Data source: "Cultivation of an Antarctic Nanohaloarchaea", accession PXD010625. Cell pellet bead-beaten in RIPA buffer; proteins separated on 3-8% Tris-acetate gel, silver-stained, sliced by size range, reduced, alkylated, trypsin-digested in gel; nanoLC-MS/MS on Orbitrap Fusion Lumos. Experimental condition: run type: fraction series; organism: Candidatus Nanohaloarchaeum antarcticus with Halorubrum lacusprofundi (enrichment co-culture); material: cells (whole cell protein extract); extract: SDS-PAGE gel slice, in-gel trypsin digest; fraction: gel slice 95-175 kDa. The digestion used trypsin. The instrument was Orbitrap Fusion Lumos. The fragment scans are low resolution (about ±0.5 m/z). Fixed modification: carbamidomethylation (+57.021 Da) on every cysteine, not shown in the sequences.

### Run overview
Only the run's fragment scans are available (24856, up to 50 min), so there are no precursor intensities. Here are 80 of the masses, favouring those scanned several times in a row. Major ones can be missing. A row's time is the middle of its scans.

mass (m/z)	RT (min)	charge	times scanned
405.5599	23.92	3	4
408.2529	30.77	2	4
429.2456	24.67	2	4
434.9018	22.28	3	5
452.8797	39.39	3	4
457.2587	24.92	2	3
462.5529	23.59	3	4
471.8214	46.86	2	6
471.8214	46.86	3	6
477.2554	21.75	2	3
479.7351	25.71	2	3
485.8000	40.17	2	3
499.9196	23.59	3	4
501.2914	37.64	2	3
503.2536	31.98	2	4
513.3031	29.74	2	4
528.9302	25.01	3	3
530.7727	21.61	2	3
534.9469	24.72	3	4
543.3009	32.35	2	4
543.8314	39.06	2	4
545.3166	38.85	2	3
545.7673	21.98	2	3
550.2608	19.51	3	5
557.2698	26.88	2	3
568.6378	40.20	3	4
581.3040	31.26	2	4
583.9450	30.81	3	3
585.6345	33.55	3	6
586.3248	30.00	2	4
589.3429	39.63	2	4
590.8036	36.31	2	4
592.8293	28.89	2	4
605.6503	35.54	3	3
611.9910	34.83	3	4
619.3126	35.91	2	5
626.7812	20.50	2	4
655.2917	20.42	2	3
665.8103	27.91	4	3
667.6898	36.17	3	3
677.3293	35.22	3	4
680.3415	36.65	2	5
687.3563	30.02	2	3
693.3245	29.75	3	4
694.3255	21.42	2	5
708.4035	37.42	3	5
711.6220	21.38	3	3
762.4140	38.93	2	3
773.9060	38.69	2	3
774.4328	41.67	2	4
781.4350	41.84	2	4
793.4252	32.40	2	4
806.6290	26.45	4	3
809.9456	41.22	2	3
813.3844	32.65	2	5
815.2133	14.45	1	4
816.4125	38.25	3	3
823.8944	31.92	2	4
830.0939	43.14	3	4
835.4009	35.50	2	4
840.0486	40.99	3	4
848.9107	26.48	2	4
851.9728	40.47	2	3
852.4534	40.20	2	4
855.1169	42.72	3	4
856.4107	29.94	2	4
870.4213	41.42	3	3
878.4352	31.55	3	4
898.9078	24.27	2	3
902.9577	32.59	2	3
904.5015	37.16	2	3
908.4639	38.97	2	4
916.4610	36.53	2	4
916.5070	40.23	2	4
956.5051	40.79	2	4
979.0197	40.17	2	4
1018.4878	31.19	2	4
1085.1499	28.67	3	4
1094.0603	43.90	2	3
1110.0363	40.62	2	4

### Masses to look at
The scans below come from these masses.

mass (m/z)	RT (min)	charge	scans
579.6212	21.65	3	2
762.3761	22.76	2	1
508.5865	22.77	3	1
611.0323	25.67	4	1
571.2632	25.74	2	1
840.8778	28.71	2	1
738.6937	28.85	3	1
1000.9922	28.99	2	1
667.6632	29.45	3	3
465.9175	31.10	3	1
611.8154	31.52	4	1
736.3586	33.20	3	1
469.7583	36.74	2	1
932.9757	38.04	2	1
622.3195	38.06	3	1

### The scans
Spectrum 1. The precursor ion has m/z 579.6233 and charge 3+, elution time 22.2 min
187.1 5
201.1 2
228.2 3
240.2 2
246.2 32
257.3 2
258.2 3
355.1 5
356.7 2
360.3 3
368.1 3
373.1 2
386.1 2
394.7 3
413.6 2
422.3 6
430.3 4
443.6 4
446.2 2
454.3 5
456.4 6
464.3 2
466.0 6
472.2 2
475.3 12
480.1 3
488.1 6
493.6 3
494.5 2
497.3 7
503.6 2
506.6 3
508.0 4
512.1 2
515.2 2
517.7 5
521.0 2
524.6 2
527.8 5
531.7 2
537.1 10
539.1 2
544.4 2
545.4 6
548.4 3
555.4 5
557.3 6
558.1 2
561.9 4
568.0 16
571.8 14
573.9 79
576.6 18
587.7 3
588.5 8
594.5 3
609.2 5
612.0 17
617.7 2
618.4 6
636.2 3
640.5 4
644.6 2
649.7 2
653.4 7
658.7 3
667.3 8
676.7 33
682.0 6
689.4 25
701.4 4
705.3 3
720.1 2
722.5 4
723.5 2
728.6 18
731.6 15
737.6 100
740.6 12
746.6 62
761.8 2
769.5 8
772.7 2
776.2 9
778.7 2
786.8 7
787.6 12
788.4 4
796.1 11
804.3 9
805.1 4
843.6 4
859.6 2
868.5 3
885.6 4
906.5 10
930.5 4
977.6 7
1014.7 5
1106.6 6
Peak identities:
y2 +VK 246.2
y5 +PSD 545.4
y6 +R 701.4
y8 +AI 885.6
y9 +E 1014.7
y10(2+) +H 576.6
y11(2+) +A 612.0
y12(2+) +E 676.7
y13(2+) +Q 740.6
y14(2+) +A 776.2
y15(2+) +G 804.3
y15(3+) 537.1
b2 +EG 187.1
b3 +A 258.2
b4 +Q 386.1
b5 +E 515.2
b14(2+) 746.6
b15(2+) +V 796.1
y13-18(2+) 731.6
b9-17 906.5
b14-18(2+) 737.6
parent-18(3+) 573.9
Putative IDs:
- EGAQEAHEAIRPSDVK (confidence 99%)

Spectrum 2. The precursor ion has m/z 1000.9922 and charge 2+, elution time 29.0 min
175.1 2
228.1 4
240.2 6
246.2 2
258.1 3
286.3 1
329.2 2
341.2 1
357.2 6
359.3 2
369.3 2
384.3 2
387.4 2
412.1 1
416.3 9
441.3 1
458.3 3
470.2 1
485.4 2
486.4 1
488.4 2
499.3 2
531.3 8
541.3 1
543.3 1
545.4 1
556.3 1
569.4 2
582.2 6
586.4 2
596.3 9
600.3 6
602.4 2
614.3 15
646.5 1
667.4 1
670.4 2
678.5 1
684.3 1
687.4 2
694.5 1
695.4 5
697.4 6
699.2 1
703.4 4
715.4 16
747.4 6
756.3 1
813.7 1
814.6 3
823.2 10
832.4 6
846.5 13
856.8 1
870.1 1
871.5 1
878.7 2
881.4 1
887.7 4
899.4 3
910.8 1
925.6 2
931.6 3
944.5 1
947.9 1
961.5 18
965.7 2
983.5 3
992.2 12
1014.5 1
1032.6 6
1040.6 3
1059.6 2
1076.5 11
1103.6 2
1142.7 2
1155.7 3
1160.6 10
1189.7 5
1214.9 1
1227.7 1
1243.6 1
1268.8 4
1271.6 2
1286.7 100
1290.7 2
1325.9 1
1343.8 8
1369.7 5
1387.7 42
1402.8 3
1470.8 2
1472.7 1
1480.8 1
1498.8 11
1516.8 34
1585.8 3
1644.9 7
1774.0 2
Peak identities:
y1 +R 175.1
y3 +QL 416.3
y4 +D 531.3
y6 +TD 747.4
y7 +V 846.5
y8 +D 961.5
y9 +D 1076.5
y10 +I 1189.7
y11 +P 1286.7
y12 +T 1387.7
y13 +E 1516.8
y14 +K 1644.9
y14(2+) 823.2
y15(2+) +E 887.7
b3 +AGV 228.1
b4 +E 357.2
b5 +K 485.4
b6 +E 614.3
b7 +T 715.4
b9 +PI 925.6
b10 +D 1040.6
b11 +D 1155.7
b14 +VTD 1470.8
b15 +D 1585.8
y11-18 1268.8
y12-18 1369.7
y13-18 1498.8
b6-18 596.3
b7-18 697.4
a4 329.2
a6 586.4
a7 687.4
parent-18(2+) 992.2
Putative IDs:
- AGVEKETPIDDVTDDQLR (confidence 99%)

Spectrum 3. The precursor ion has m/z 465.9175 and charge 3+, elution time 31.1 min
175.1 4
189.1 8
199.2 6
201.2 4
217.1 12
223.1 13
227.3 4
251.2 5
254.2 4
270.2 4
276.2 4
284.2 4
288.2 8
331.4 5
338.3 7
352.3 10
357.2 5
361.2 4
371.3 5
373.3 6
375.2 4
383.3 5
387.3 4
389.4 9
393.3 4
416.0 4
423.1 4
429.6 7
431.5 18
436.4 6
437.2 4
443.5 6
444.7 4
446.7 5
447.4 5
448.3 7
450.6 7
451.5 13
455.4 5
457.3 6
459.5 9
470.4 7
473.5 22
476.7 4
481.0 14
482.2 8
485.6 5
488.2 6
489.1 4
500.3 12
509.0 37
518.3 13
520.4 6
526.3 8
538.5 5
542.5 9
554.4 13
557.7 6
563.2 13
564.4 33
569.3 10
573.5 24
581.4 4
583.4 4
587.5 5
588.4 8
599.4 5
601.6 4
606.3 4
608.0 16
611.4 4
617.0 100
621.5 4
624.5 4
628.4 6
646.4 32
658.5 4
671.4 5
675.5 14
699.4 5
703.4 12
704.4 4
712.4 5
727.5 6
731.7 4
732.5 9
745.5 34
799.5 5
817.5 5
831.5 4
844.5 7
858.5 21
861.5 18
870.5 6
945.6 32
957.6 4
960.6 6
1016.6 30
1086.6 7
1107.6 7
Peak identities:
y2 +EK 276.2
y4 +EL 518.3
y5 +K 646.4
y6 +V 745.5
y6(2+) 373.3
y7 +L 858.5
y8 +S 945.6
y8(2+) 473.5
y9 +A 1016.6
y9(2+) 509.0
y10(2+) +E 573.5
y11(2+) +S 617.0
b2 +YS 251.2
y3-18 371.3
y5-18 628.4
y10-18(2+) 564.4
y11-18(2+) 608.0
b8-17 861.5
a2 223.1
Putative IDs:
- YSEASLVKELEK (confidence 99%)

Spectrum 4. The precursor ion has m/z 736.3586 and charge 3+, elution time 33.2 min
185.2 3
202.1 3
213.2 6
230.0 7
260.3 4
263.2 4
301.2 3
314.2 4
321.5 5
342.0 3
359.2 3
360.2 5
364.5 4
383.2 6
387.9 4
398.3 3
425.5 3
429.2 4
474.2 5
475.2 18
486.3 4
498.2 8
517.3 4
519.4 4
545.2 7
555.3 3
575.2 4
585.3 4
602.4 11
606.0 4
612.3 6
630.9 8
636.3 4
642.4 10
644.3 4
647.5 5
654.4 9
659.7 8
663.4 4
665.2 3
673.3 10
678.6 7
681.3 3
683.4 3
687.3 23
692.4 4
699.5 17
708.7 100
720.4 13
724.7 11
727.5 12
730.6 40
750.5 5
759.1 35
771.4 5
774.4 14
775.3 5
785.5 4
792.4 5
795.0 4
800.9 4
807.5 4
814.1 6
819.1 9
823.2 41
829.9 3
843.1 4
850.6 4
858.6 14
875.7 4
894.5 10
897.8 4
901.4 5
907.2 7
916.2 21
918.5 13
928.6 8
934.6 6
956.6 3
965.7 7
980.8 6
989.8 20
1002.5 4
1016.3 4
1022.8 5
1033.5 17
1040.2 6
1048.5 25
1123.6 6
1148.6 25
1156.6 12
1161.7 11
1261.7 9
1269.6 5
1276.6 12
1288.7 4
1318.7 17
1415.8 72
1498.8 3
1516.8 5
Peak identities:
y2 +LK 260.3
y4 +PE 486.3
y5 +R 642.4
y6 +E 771.4
y7 +F 918.5
y8 +D 1033.5
y8(2+) 517.3
y9 +D 1148.6
y10 +L 1261.7
y11 +G 1318.7
y12 +P 1415.8
y12(2+) 708.7
y13 +T 1516.8
y13(2+) 759.1
y15(2+) +GA 823.2
y16(2+) +A 858.6
y17(2+) +D 916.2
y18(2+) +F 989.8
y19(2+) +T 1040.2
b8 792.4
y12-18(2+) 699.5
y13-18 1498.8
b2-17 213.2
b3-18 359.2
b3-17 360.2
b4-17 475.2
b5-18 545.2
b6-18 602.4
b7-18 673.3
b12-18 1156.6
a2 202.1
b8-18 or b15-18(2+) 774.4
parent-18(3+) 730.6
Putative IDs:
- QTFDAGATPGLDDFERPELK (confidence 99%)

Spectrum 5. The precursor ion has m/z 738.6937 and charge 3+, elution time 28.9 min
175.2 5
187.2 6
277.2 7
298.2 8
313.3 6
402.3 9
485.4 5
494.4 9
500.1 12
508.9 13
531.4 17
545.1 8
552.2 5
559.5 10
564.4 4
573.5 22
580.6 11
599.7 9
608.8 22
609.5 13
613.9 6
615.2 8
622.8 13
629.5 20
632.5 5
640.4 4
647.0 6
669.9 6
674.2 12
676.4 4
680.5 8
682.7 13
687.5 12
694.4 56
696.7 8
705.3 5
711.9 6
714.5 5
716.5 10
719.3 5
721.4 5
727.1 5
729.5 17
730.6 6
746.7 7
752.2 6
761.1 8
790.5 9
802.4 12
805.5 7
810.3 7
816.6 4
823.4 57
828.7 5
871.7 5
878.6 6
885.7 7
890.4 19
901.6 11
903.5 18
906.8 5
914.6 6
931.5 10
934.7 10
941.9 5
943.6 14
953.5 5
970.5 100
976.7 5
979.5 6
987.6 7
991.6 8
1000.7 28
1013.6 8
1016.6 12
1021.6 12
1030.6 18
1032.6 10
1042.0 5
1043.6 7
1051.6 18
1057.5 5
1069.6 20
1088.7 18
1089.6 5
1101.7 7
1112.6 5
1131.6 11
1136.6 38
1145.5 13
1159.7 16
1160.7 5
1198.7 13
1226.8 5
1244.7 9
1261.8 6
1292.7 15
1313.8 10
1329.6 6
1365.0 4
Peak identities:
y1 +R 175.2
y4 +GGL 402.3
y5 +E 531.4
y6 +Y 694.4
y7 +E 823.4
y8 +F 970.5
y9 +V 1069.6
y10 +E 1198.7
y11 +D 1313.8
y12(2+) +K 721.4
y15(2+) +RSG 871.7
y17(2+) +D[Methyl]E 1000.7
b5 629.5
b6 +S 716.5
b8 +GK 901.6
b9 +D 1016.6
b9(2+) 508.9
b10 +E 1145.5
b10(2+) 573.5
b11 +V 1244.7
b11(2+) 622.8
b12(2+) +F 696.7
b13(2+) +E 761.1
y6-18 676.4
y7-18 805.5
y8-17 953.5
b12-18(2+) 687.5
a2 187.2
Putative IDs:
- LTD[Methyl]ERSGKDEVFEYEGGLR (confidence 30%)
- LTDE[Methyl]RSGKDEVFEYEGGLR (confidence 25%)
- LTDER[Methyl]SGKDEVFEYEGGLR (confidence 25%)
These differ only in where the modification sits.

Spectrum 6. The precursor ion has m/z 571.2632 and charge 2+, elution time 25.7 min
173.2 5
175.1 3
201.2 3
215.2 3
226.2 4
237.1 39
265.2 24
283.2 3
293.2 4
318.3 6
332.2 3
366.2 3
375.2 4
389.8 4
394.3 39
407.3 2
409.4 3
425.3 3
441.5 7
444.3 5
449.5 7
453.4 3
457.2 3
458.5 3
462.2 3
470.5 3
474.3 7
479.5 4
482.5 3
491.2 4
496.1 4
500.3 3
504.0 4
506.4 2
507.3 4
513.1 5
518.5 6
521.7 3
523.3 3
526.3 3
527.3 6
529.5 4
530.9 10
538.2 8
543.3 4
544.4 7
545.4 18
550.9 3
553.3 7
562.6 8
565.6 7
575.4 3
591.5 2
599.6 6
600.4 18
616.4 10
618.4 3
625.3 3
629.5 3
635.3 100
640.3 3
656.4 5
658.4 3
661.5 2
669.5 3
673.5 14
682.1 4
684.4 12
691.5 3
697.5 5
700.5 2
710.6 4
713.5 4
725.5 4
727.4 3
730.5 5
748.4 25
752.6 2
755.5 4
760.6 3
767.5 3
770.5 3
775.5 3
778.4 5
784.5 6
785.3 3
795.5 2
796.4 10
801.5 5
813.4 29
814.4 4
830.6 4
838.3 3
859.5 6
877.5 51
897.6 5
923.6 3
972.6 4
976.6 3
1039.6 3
Peak identities:
y1 +R 175.1
y4 +EM[Oxidation]S 538.2
y5 +P 635.3
y6 +I 748.4
y7 +E 877.5
b2 +TY 265.2
b3 +E 394.3
b4 +I 507.3
y7-18 859.5
a2 237.1
a3 366.2
parent-18(2+) 562.6
Putative IDs:
- TYEIPEM[Oxidation]SR (confidence 85%)

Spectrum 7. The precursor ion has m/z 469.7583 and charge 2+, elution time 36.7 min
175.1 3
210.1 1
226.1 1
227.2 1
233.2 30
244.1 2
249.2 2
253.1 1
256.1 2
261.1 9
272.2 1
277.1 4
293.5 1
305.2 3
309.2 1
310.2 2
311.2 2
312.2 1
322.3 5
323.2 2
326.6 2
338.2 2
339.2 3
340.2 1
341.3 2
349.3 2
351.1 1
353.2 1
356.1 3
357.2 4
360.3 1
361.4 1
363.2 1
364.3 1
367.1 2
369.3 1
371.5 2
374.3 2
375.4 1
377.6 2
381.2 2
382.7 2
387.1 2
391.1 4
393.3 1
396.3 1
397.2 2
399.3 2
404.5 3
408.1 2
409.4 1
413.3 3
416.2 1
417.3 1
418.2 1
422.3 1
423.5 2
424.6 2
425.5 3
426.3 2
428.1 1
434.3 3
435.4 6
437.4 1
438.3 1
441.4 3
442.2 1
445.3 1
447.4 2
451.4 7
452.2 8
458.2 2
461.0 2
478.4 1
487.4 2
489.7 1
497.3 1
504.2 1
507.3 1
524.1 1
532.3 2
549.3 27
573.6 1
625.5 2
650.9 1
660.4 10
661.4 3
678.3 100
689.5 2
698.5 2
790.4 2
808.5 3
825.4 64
Peak identities:
y1 +R 175.1
y2 +F 322.3
y3 +L 435.4
y4 +N 549.3
y5 +E 678.3
y6 +F 825.4
y6(2+) 413.3
b2 +LF 261.1
y2-17 305.2
y4-17 532.3
y5-18 660.4
y6-17 808.5
a2 233.2
Putative IDs:
- LFENLFR (confidence 99%)

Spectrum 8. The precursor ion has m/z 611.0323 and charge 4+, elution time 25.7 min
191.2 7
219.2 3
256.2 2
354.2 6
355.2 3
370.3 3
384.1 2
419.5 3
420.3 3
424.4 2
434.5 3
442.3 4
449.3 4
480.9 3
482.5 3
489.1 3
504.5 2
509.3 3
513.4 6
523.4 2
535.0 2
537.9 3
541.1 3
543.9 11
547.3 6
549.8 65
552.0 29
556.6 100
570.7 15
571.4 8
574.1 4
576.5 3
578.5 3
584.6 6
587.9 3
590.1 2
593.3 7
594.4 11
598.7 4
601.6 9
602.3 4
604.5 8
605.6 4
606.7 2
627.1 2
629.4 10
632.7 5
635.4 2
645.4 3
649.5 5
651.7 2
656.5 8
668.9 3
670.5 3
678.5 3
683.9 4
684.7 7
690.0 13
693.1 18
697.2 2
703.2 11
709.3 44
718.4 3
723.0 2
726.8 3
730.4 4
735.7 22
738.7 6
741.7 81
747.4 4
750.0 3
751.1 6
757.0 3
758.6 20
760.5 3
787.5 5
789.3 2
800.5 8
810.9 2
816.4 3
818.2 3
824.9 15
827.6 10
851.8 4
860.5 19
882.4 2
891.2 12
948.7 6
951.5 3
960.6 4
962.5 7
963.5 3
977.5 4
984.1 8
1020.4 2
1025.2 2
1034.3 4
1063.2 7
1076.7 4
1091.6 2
Peak identities:
y5 645.4
y9(2+) 570.7
y12(2+) +STG 693.1
y13(2+) +M 758.6
y14(3+) +H 552.0
y16(2+) +GA 891.2
y16(3+) 594.4
y18(3+) +AD 656.5
y19(3+) +T 690.0
y20(3+) +G 709.3
y21(3+) +P 741.7
b2 +AF 219.2
a2 191.2
y21-18(3+) or y21-17(3+) 735.7
Putative IDs:
- AFPGTADGAHMSTGLEHDEQGRR as its M+1 isotope (confidence 99%)

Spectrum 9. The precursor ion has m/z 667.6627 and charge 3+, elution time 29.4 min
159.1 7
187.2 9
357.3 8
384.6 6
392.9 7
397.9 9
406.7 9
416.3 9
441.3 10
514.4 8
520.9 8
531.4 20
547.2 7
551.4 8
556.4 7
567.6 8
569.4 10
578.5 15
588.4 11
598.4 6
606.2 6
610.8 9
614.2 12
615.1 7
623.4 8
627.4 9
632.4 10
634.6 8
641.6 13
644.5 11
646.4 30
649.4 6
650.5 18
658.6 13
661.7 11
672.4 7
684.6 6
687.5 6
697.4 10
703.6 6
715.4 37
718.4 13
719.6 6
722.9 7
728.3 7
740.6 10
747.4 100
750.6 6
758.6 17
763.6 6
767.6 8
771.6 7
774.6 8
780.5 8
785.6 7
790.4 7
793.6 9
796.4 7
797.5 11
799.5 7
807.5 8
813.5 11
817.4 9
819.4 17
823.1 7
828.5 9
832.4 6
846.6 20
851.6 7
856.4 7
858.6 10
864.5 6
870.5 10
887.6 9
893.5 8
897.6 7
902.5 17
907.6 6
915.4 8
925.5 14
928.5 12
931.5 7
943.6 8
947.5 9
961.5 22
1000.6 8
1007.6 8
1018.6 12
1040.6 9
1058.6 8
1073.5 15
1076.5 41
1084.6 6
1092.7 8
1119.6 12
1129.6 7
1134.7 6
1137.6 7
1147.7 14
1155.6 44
Same neutral mass as scan 2, at another charge and at about the same time. The peaks in common include scan 2's y3, y4, y6, y7, y8, y9, y14(2+) and y15(2+).
Peak identities:
y3 +QLR 416.3
y4 +D 531.4
y5 +D 646.4
y6 +T 747.4
y7 +V 846.6
y8 +D 961.5
y9 +D 1076.5
y14(2+) 823.1
y15(2+) +E 887.6
b4 357.3
b6 +KE 614.2
b7 +T 715.4
b8(2+) +P 406.7
b9 +I 925.5
b10 +D 1040.6
b10(2+) 520.9
b11 +D 1155.6
b11(2+) 578.5
b15(2+) 793.6
b7-18 697.4
b11-18 1137.6
b11-18(2+) 569.4
Putative IDs:
- AGVEKETPIDDVTDDQLR (confidence 99%)

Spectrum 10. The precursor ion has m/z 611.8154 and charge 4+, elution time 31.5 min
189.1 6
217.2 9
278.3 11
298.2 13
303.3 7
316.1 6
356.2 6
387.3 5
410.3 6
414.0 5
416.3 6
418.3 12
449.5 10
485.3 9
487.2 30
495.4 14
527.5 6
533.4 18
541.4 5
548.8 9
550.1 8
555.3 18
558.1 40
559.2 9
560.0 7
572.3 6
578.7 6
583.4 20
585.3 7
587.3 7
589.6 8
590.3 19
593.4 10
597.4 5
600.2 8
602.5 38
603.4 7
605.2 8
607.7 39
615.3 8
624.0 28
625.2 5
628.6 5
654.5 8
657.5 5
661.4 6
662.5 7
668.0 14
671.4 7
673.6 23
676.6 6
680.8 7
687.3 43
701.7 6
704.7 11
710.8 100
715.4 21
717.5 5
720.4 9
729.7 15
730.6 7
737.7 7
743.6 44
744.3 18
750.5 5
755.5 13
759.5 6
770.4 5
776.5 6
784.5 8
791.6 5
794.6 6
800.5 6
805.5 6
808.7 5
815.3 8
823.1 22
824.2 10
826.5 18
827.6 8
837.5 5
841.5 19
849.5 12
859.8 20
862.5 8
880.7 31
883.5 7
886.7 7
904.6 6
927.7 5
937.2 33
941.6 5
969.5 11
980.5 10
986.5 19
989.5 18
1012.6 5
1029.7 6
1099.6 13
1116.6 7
Peak identities:
y3 +GAR 303.3
y4 +D 418.3
y5 +H 555.3
y5(2+) 278.3
y6 +V 654.5
y7 +T 755.5
y8 +A 826.5
y9 +Y 989.5
y9(2+) 495.4
y11(2+) +EK 624.0
y12(2+) +V 673.6
y12(3+) 449.5
y13(3+) +L 487.2
y14(2+) +E 794.6
y15(2+) +G 823.1
y16(2+) +D 880.7
y17(2+) +I 937.2
y18(3+) +K 668.0
y19(2+) +G 1029.7
y20(3+) +A 710.8
y21(3+) +V 743.6
b2 +DT 217.2
b3 +V 316.1
b4 +A 387.3
b6 +GK 572.3
b8 +ID 800.5
b10 +GE 986.5
b11 +L 1099.6
b12(2+) +V 600.2
b3-18 298.2
b10-17 969.5
a2 189.1
parent-18(4+) 607.7
y8+i 827.6
Putative IDs:
- DTVAGKIDGELVEKYATVHDGAR (confidence 99%)

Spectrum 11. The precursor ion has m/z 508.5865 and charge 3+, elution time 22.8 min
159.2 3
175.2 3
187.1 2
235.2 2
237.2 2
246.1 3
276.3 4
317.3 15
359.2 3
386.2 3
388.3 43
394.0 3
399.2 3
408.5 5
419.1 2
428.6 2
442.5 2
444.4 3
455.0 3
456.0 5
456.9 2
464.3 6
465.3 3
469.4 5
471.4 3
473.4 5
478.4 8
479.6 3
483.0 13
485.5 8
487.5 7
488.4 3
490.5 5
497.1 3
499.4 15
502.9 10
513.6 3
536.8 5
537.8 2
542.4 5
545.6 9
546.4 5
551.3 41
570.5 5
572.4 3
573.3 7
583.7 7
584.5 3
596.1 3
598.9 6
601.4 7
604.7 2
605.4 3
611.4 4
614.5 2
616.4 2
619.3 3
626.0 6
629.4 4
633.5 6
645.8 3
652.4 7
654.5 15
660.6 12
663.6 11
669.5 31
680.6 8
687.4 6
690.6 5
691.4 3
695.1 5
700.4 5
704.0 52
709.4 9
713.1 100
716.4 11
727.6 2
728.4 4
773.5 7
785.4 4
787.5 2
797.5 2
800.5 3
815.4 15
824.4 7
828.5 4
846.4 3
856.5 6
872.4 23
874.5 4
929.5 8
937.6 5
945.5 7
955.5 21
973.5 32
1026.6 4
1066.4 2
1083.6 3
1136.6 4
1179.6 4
Peak identities:
y1 +R 175.2
y2 +A 246.1
y3 +A 317.3
y4 +A 388.3
y5 +Y 551.3
y6 +T 652.4
y7 +G 709.4
y8 +D 824.4
y12(2+) 669.5
y13(2+) +S 713.1
b2 +VS 187.1
b6 700.4
b7 +D 815.4
b8 +G 872.4
b9 +T 973.5
b10 +Y 1136.6
y12-18(2+) 660.6
y13-18(2+) 704.0
b9-18 955.5
b9-18(2+) 478.4
parent-18(3+) 502.9
Putative IDs:
- VSERVEDGTYAAAR (confidence 99%)

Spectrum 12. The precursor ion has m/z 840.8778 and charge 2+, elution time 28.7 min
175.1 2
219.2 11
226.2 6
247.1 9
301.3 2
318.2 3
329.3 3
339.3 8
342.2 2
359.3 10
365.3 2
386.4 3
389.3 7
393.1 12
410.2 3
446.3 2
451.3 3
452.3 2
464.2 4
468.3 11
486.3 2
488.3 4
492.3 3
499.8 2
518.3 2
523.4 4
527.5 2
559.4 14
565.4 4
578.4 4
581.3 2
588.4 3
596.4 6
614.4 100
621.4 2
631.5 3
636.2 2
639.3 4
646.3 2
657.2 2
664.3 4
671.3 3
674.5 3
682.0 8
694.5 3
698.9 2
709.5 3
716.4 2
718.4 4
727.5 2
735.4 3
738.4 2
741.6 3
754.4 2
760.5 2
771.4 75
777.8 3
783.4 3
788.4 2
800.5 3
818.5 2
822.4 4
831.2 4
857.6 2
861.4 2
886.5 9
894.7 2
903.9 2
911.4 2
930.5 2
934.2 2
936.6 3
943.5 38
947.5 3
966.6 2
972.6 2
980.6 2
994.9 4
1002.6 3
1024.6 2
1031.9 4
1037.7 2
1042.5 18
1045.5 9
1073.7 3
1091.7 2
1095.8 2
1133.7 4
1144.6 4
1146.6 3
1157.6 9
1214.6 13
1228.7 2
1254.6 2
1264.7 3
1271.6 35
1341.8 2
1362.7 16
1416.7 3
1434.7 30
Peak identities:
y1 +R 175.1
y3 +PS 359.3
y4 +E 488.3
y5 +A 559.4
y6 +D 674.5
y7 +P 771.4
y8 +D 886.5
y9 +G 943.5
y10 +V 1042.5
y11 +D 1157.6
y12 +G 1214.6
y13 +G 1271.6
y14 +Y 1434.7
b2 +FV 247.1
b3 +Y 410.2
b6 +GGD 639.3
b7 +V 738.4
y3-17 342.2
y7-17 754.4
y13-17 1254.6
y14-18 1416.7
b6-18 621.4
a2 219.2
Putative IDs:
- FVYGGDVGDPDAEPSR (confidence 99%)

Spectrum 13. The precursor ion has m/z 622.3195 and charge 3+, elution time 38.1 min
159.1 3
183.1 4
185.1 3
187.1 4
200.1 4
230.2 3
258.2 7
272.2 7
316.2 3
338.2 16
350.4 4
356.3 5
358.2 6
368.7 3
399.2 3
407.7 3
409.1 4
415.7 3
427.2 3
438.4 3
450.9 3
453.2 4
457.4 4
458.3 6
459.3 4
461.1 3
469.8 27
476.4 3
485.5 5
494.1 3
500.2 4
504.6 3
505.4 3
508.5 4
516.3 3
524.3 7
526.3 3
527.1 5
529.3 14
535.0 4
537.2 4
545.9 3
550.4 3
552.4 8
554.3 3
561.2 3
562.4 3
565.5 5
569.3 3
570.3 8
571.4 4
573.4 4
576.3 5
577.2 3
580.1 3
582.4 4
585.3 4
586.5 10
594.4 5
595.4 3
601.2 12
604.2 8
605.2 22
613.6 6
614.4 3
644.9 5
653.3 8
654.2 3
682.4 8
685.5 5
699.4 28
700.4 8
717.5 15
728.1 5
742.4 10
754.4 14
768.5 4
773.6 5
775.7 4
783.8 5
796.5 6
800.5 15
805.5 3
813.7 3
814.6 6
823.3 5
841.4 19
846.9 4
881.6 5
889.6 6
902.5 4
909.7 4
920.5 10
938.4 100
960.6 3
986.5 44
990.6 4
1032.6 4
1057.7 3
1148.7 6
Peak identities:
y2 +YR 338.2
y3 +D 453.2
y4 +A 524.3
y5 +E 653.3
y6 +T 754.4
y7 +S 841.4
y8 +P 938.4
y8(2+) 469.8
y9(2+) +I 526.3
y10 +P 1148.7
b3 +NLQ 356.3
b5 +LT 570.3
b6 +F 717.5
y8-18 920.5
b5-18 552.4
b7-18 796.5
a2 200.1
b5+i 571.4
y5+i 654.2
Putative IDs:
- NLQLTFPIPSTEADYR (confidence 99%)

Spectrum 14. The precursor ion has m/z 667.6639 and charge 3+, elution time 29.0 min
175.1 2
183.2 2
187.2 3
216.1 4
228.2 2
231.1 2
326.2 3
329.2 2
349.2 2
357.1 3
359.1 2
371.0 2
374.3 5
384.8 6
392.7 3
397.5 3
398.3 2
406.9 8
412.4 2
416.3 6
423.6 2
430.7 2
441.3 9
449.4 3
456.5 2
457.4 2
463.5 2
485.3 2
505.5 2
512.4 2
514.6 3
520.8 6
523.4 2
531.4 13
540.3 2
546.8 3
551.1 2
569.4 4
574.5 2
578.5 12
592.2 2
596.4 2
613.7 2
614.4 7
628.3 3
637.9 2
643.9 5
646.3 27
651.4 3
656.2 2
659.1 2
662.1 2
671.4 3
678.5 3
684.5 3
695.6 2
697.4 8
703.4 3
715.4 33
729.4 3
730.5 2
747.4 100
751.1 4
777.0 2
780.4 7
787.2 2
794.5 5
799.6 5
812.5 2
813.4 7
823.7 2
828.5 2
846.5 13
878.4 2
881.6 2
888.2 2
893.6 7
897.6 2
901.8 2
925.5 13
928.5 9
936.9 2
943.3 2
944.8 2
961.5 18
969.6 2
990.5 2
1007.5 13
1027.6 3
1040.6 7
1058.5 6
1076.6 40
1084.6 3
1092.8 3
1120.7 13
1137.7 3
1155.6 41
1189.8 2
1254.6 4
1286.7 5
Same neutral mass as scan 2, at another charge and at about the same time. Shared peaks include that scan's y1, y3, y4, y6, y7, y8, y9 and y11.
Peak identities:
y1 +R 175.1
y3 +QL 416.3
y4 +D 531.4
y5 +D 646.3
y6 +T 747.4
y7 +V 846.5
y8 +D 961.5
y9 +D 1076.6
y11 +PI 1286.7
y11(2+) 643.9
b3 +AGV 228.2
b5 +EK 485.3
b6 +E 614.4
b7 +T 715.4
b8(2+) +P 406.9
b9 +I 925.5
b9(2+) 463.5
b10 +D 1040.6
b10(2+) 520.8
b11 +D 1155.6
b11(2+) 578.5
b12 +V 1254.6
b13(2+) +T 678.5
y6-18 729.4
y9-18 1058.5
b6-18 596.4
b7-18 697.4
b8-18 794.5
y6-18+i 730.5
Putative IDs:
- AGVEKETPIDDVTDDQLR (confidence 99%)

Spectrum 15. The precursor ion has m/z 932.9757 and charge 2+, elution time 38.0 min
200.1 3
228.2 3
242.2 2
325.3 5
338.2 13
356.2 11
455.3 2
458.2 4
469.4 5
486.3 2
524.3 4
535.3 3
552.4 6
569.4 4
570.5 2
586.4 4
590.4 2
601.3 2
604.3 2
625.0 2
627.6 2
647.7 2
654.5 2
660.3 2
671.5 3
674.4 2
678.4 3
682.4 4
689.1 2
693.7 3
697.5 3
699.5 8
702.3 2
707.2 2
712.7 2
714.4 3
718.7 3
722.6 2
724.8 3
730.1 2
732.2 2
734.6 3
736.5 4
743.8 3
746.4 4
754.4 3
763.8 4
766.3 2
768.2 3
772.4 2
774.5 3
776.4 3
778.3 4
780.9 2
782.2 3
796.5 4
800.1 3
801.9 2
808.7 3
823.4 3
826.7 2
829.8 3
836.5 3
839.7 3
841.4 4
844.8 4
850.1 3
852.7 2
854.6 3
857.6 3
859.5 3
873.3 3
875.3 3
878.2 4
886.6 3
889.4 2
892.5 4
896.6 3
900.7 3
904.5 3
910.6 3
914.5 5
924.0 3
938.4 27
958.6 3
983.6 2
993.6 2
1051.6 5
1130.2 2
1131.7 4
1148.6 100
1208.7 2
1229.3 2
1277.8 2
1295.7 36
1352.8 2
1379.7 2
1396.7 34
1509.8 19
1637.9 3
The same neutral mass as scan 13, at another charge and at about the same time. Recurring here: that scan's b3, y4, y6, y7, y8 and y10.
Peak identities:
y4 524.3
y6 +TE 754.4
y7 +S 841.4
y8 +P 938.4
y9 +I 1051.6
y10 +P 1148.6
y11 +F 1295.7
y12 +T 1396.7
y13 +L 1509.8
y14 +Q 1637.9
b2 +NL 228.2
b3 +Q 356.2
b4 +L 469.4
y6-18 736.5
y7-18 823.4
y10-17 1131.7
b5-18 552.4
b6-18 699.5
b7-18 796.5
b8-17 910.6
a2 200.1
y2 or b3-18 338.2
parent-18(2+) 924.0
Putative IDs:
- NLQLTFPIPSTEADYR (confidence 99%)

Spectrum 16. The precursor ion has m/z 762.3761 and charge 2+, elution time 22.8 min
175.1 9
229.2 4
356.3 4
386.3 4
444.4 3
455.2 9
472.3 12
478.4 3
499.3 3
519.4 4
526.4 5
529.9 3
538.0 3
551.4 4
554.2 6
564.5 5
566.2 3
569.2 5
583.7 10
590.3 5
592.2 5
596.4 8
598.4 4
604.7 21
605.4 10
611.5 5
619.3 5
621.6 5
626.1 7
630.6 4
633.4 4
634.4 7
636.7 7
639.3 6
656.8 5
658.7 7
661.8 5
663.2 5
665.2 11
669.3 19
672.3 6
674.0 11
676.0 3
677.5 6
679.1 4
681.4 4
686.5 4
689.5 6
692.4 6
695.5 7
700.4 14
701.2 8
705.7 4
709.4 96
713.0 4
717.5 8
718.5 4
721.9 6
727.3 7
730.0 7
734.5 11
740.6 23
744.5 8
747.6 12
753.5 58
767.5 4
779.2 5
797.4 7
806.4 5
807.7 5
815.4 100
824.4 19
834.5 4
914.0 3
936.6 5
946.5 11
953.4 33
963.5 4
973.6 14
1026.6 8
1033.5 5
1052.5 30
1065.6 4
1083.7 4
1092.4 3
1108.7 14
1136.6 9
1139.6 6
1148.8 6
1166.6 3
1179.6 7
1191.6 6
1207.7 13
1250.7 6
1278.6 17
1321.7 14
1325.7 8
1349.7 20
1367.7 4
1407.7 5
The same neutral mass as scan 11, at another charge and at about the same time. The peaks in common include scan 11's b7, b9, b10, y1, y5, y7, y8 and y12(2+).
Peak identities:
y1 +R 175.1
y5 551.4
y7 +GT 709.4
y8 +D 824.4
y9 +E 953.4
y10 +V 1052.5
y12(2+) +ER 669.3
b4 472.3
b6 +VE 700.4
b7 +D 815.4
b9 +GT 973.6
b10 +Y 1136.6
b11 +A 1207.7
b12 +A 1278.6
b13 +A 1349.7
y2-17 229.2
y6-18 634.4
y7-17 692.4
y8-18 806.4
y9-17 936.6
y11-17 1191.6
y13-17 1407.7
b4-17 455.2
b7-18 797.4
a4 444.4
a11 1179.6
a13 1321.7
y11(2+) or b11(2+) 604.7
parent-18(2+) 753.5
Putative IDs:
- VSERVEDGTYAAAR (confidence 99%)

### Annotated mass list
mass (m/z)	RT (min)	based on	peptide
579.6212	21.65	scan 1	EGAQEAHEAIRPSDVK
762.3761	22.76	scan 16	VSERVEDGTYAAAR
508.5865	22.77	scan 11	VSERVEDGTYAAAR
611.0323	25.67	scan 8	AFPGTADGAHMSTGLEHDEQGRR as its M+1 isotope
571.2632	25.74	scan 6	TYEIPEM[Oxidation]SR
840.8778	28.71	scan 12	FVYGGDVGDPDAEPSR
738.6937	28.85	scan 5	LTD[Methyl]ERSGKDEVFEYEGGLR (site uncertain)
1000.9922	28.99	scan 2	AGVEKETPIDDVTDDQLR
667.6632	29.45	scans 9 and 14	AGVEKETPIDDVTDDQLR
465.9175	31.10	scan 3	YSEASLVKELEK
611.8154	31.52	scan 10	DTVAGKIDGELVEKYATVHDGAR
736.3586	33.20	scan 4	QTFDAGATPGLDDFERPELK
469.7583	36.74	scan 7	LFENLFR
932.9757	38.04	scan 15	NLQLTFPIPSTEADYR
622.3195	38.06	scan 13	NLQLTFPIPSTEADYR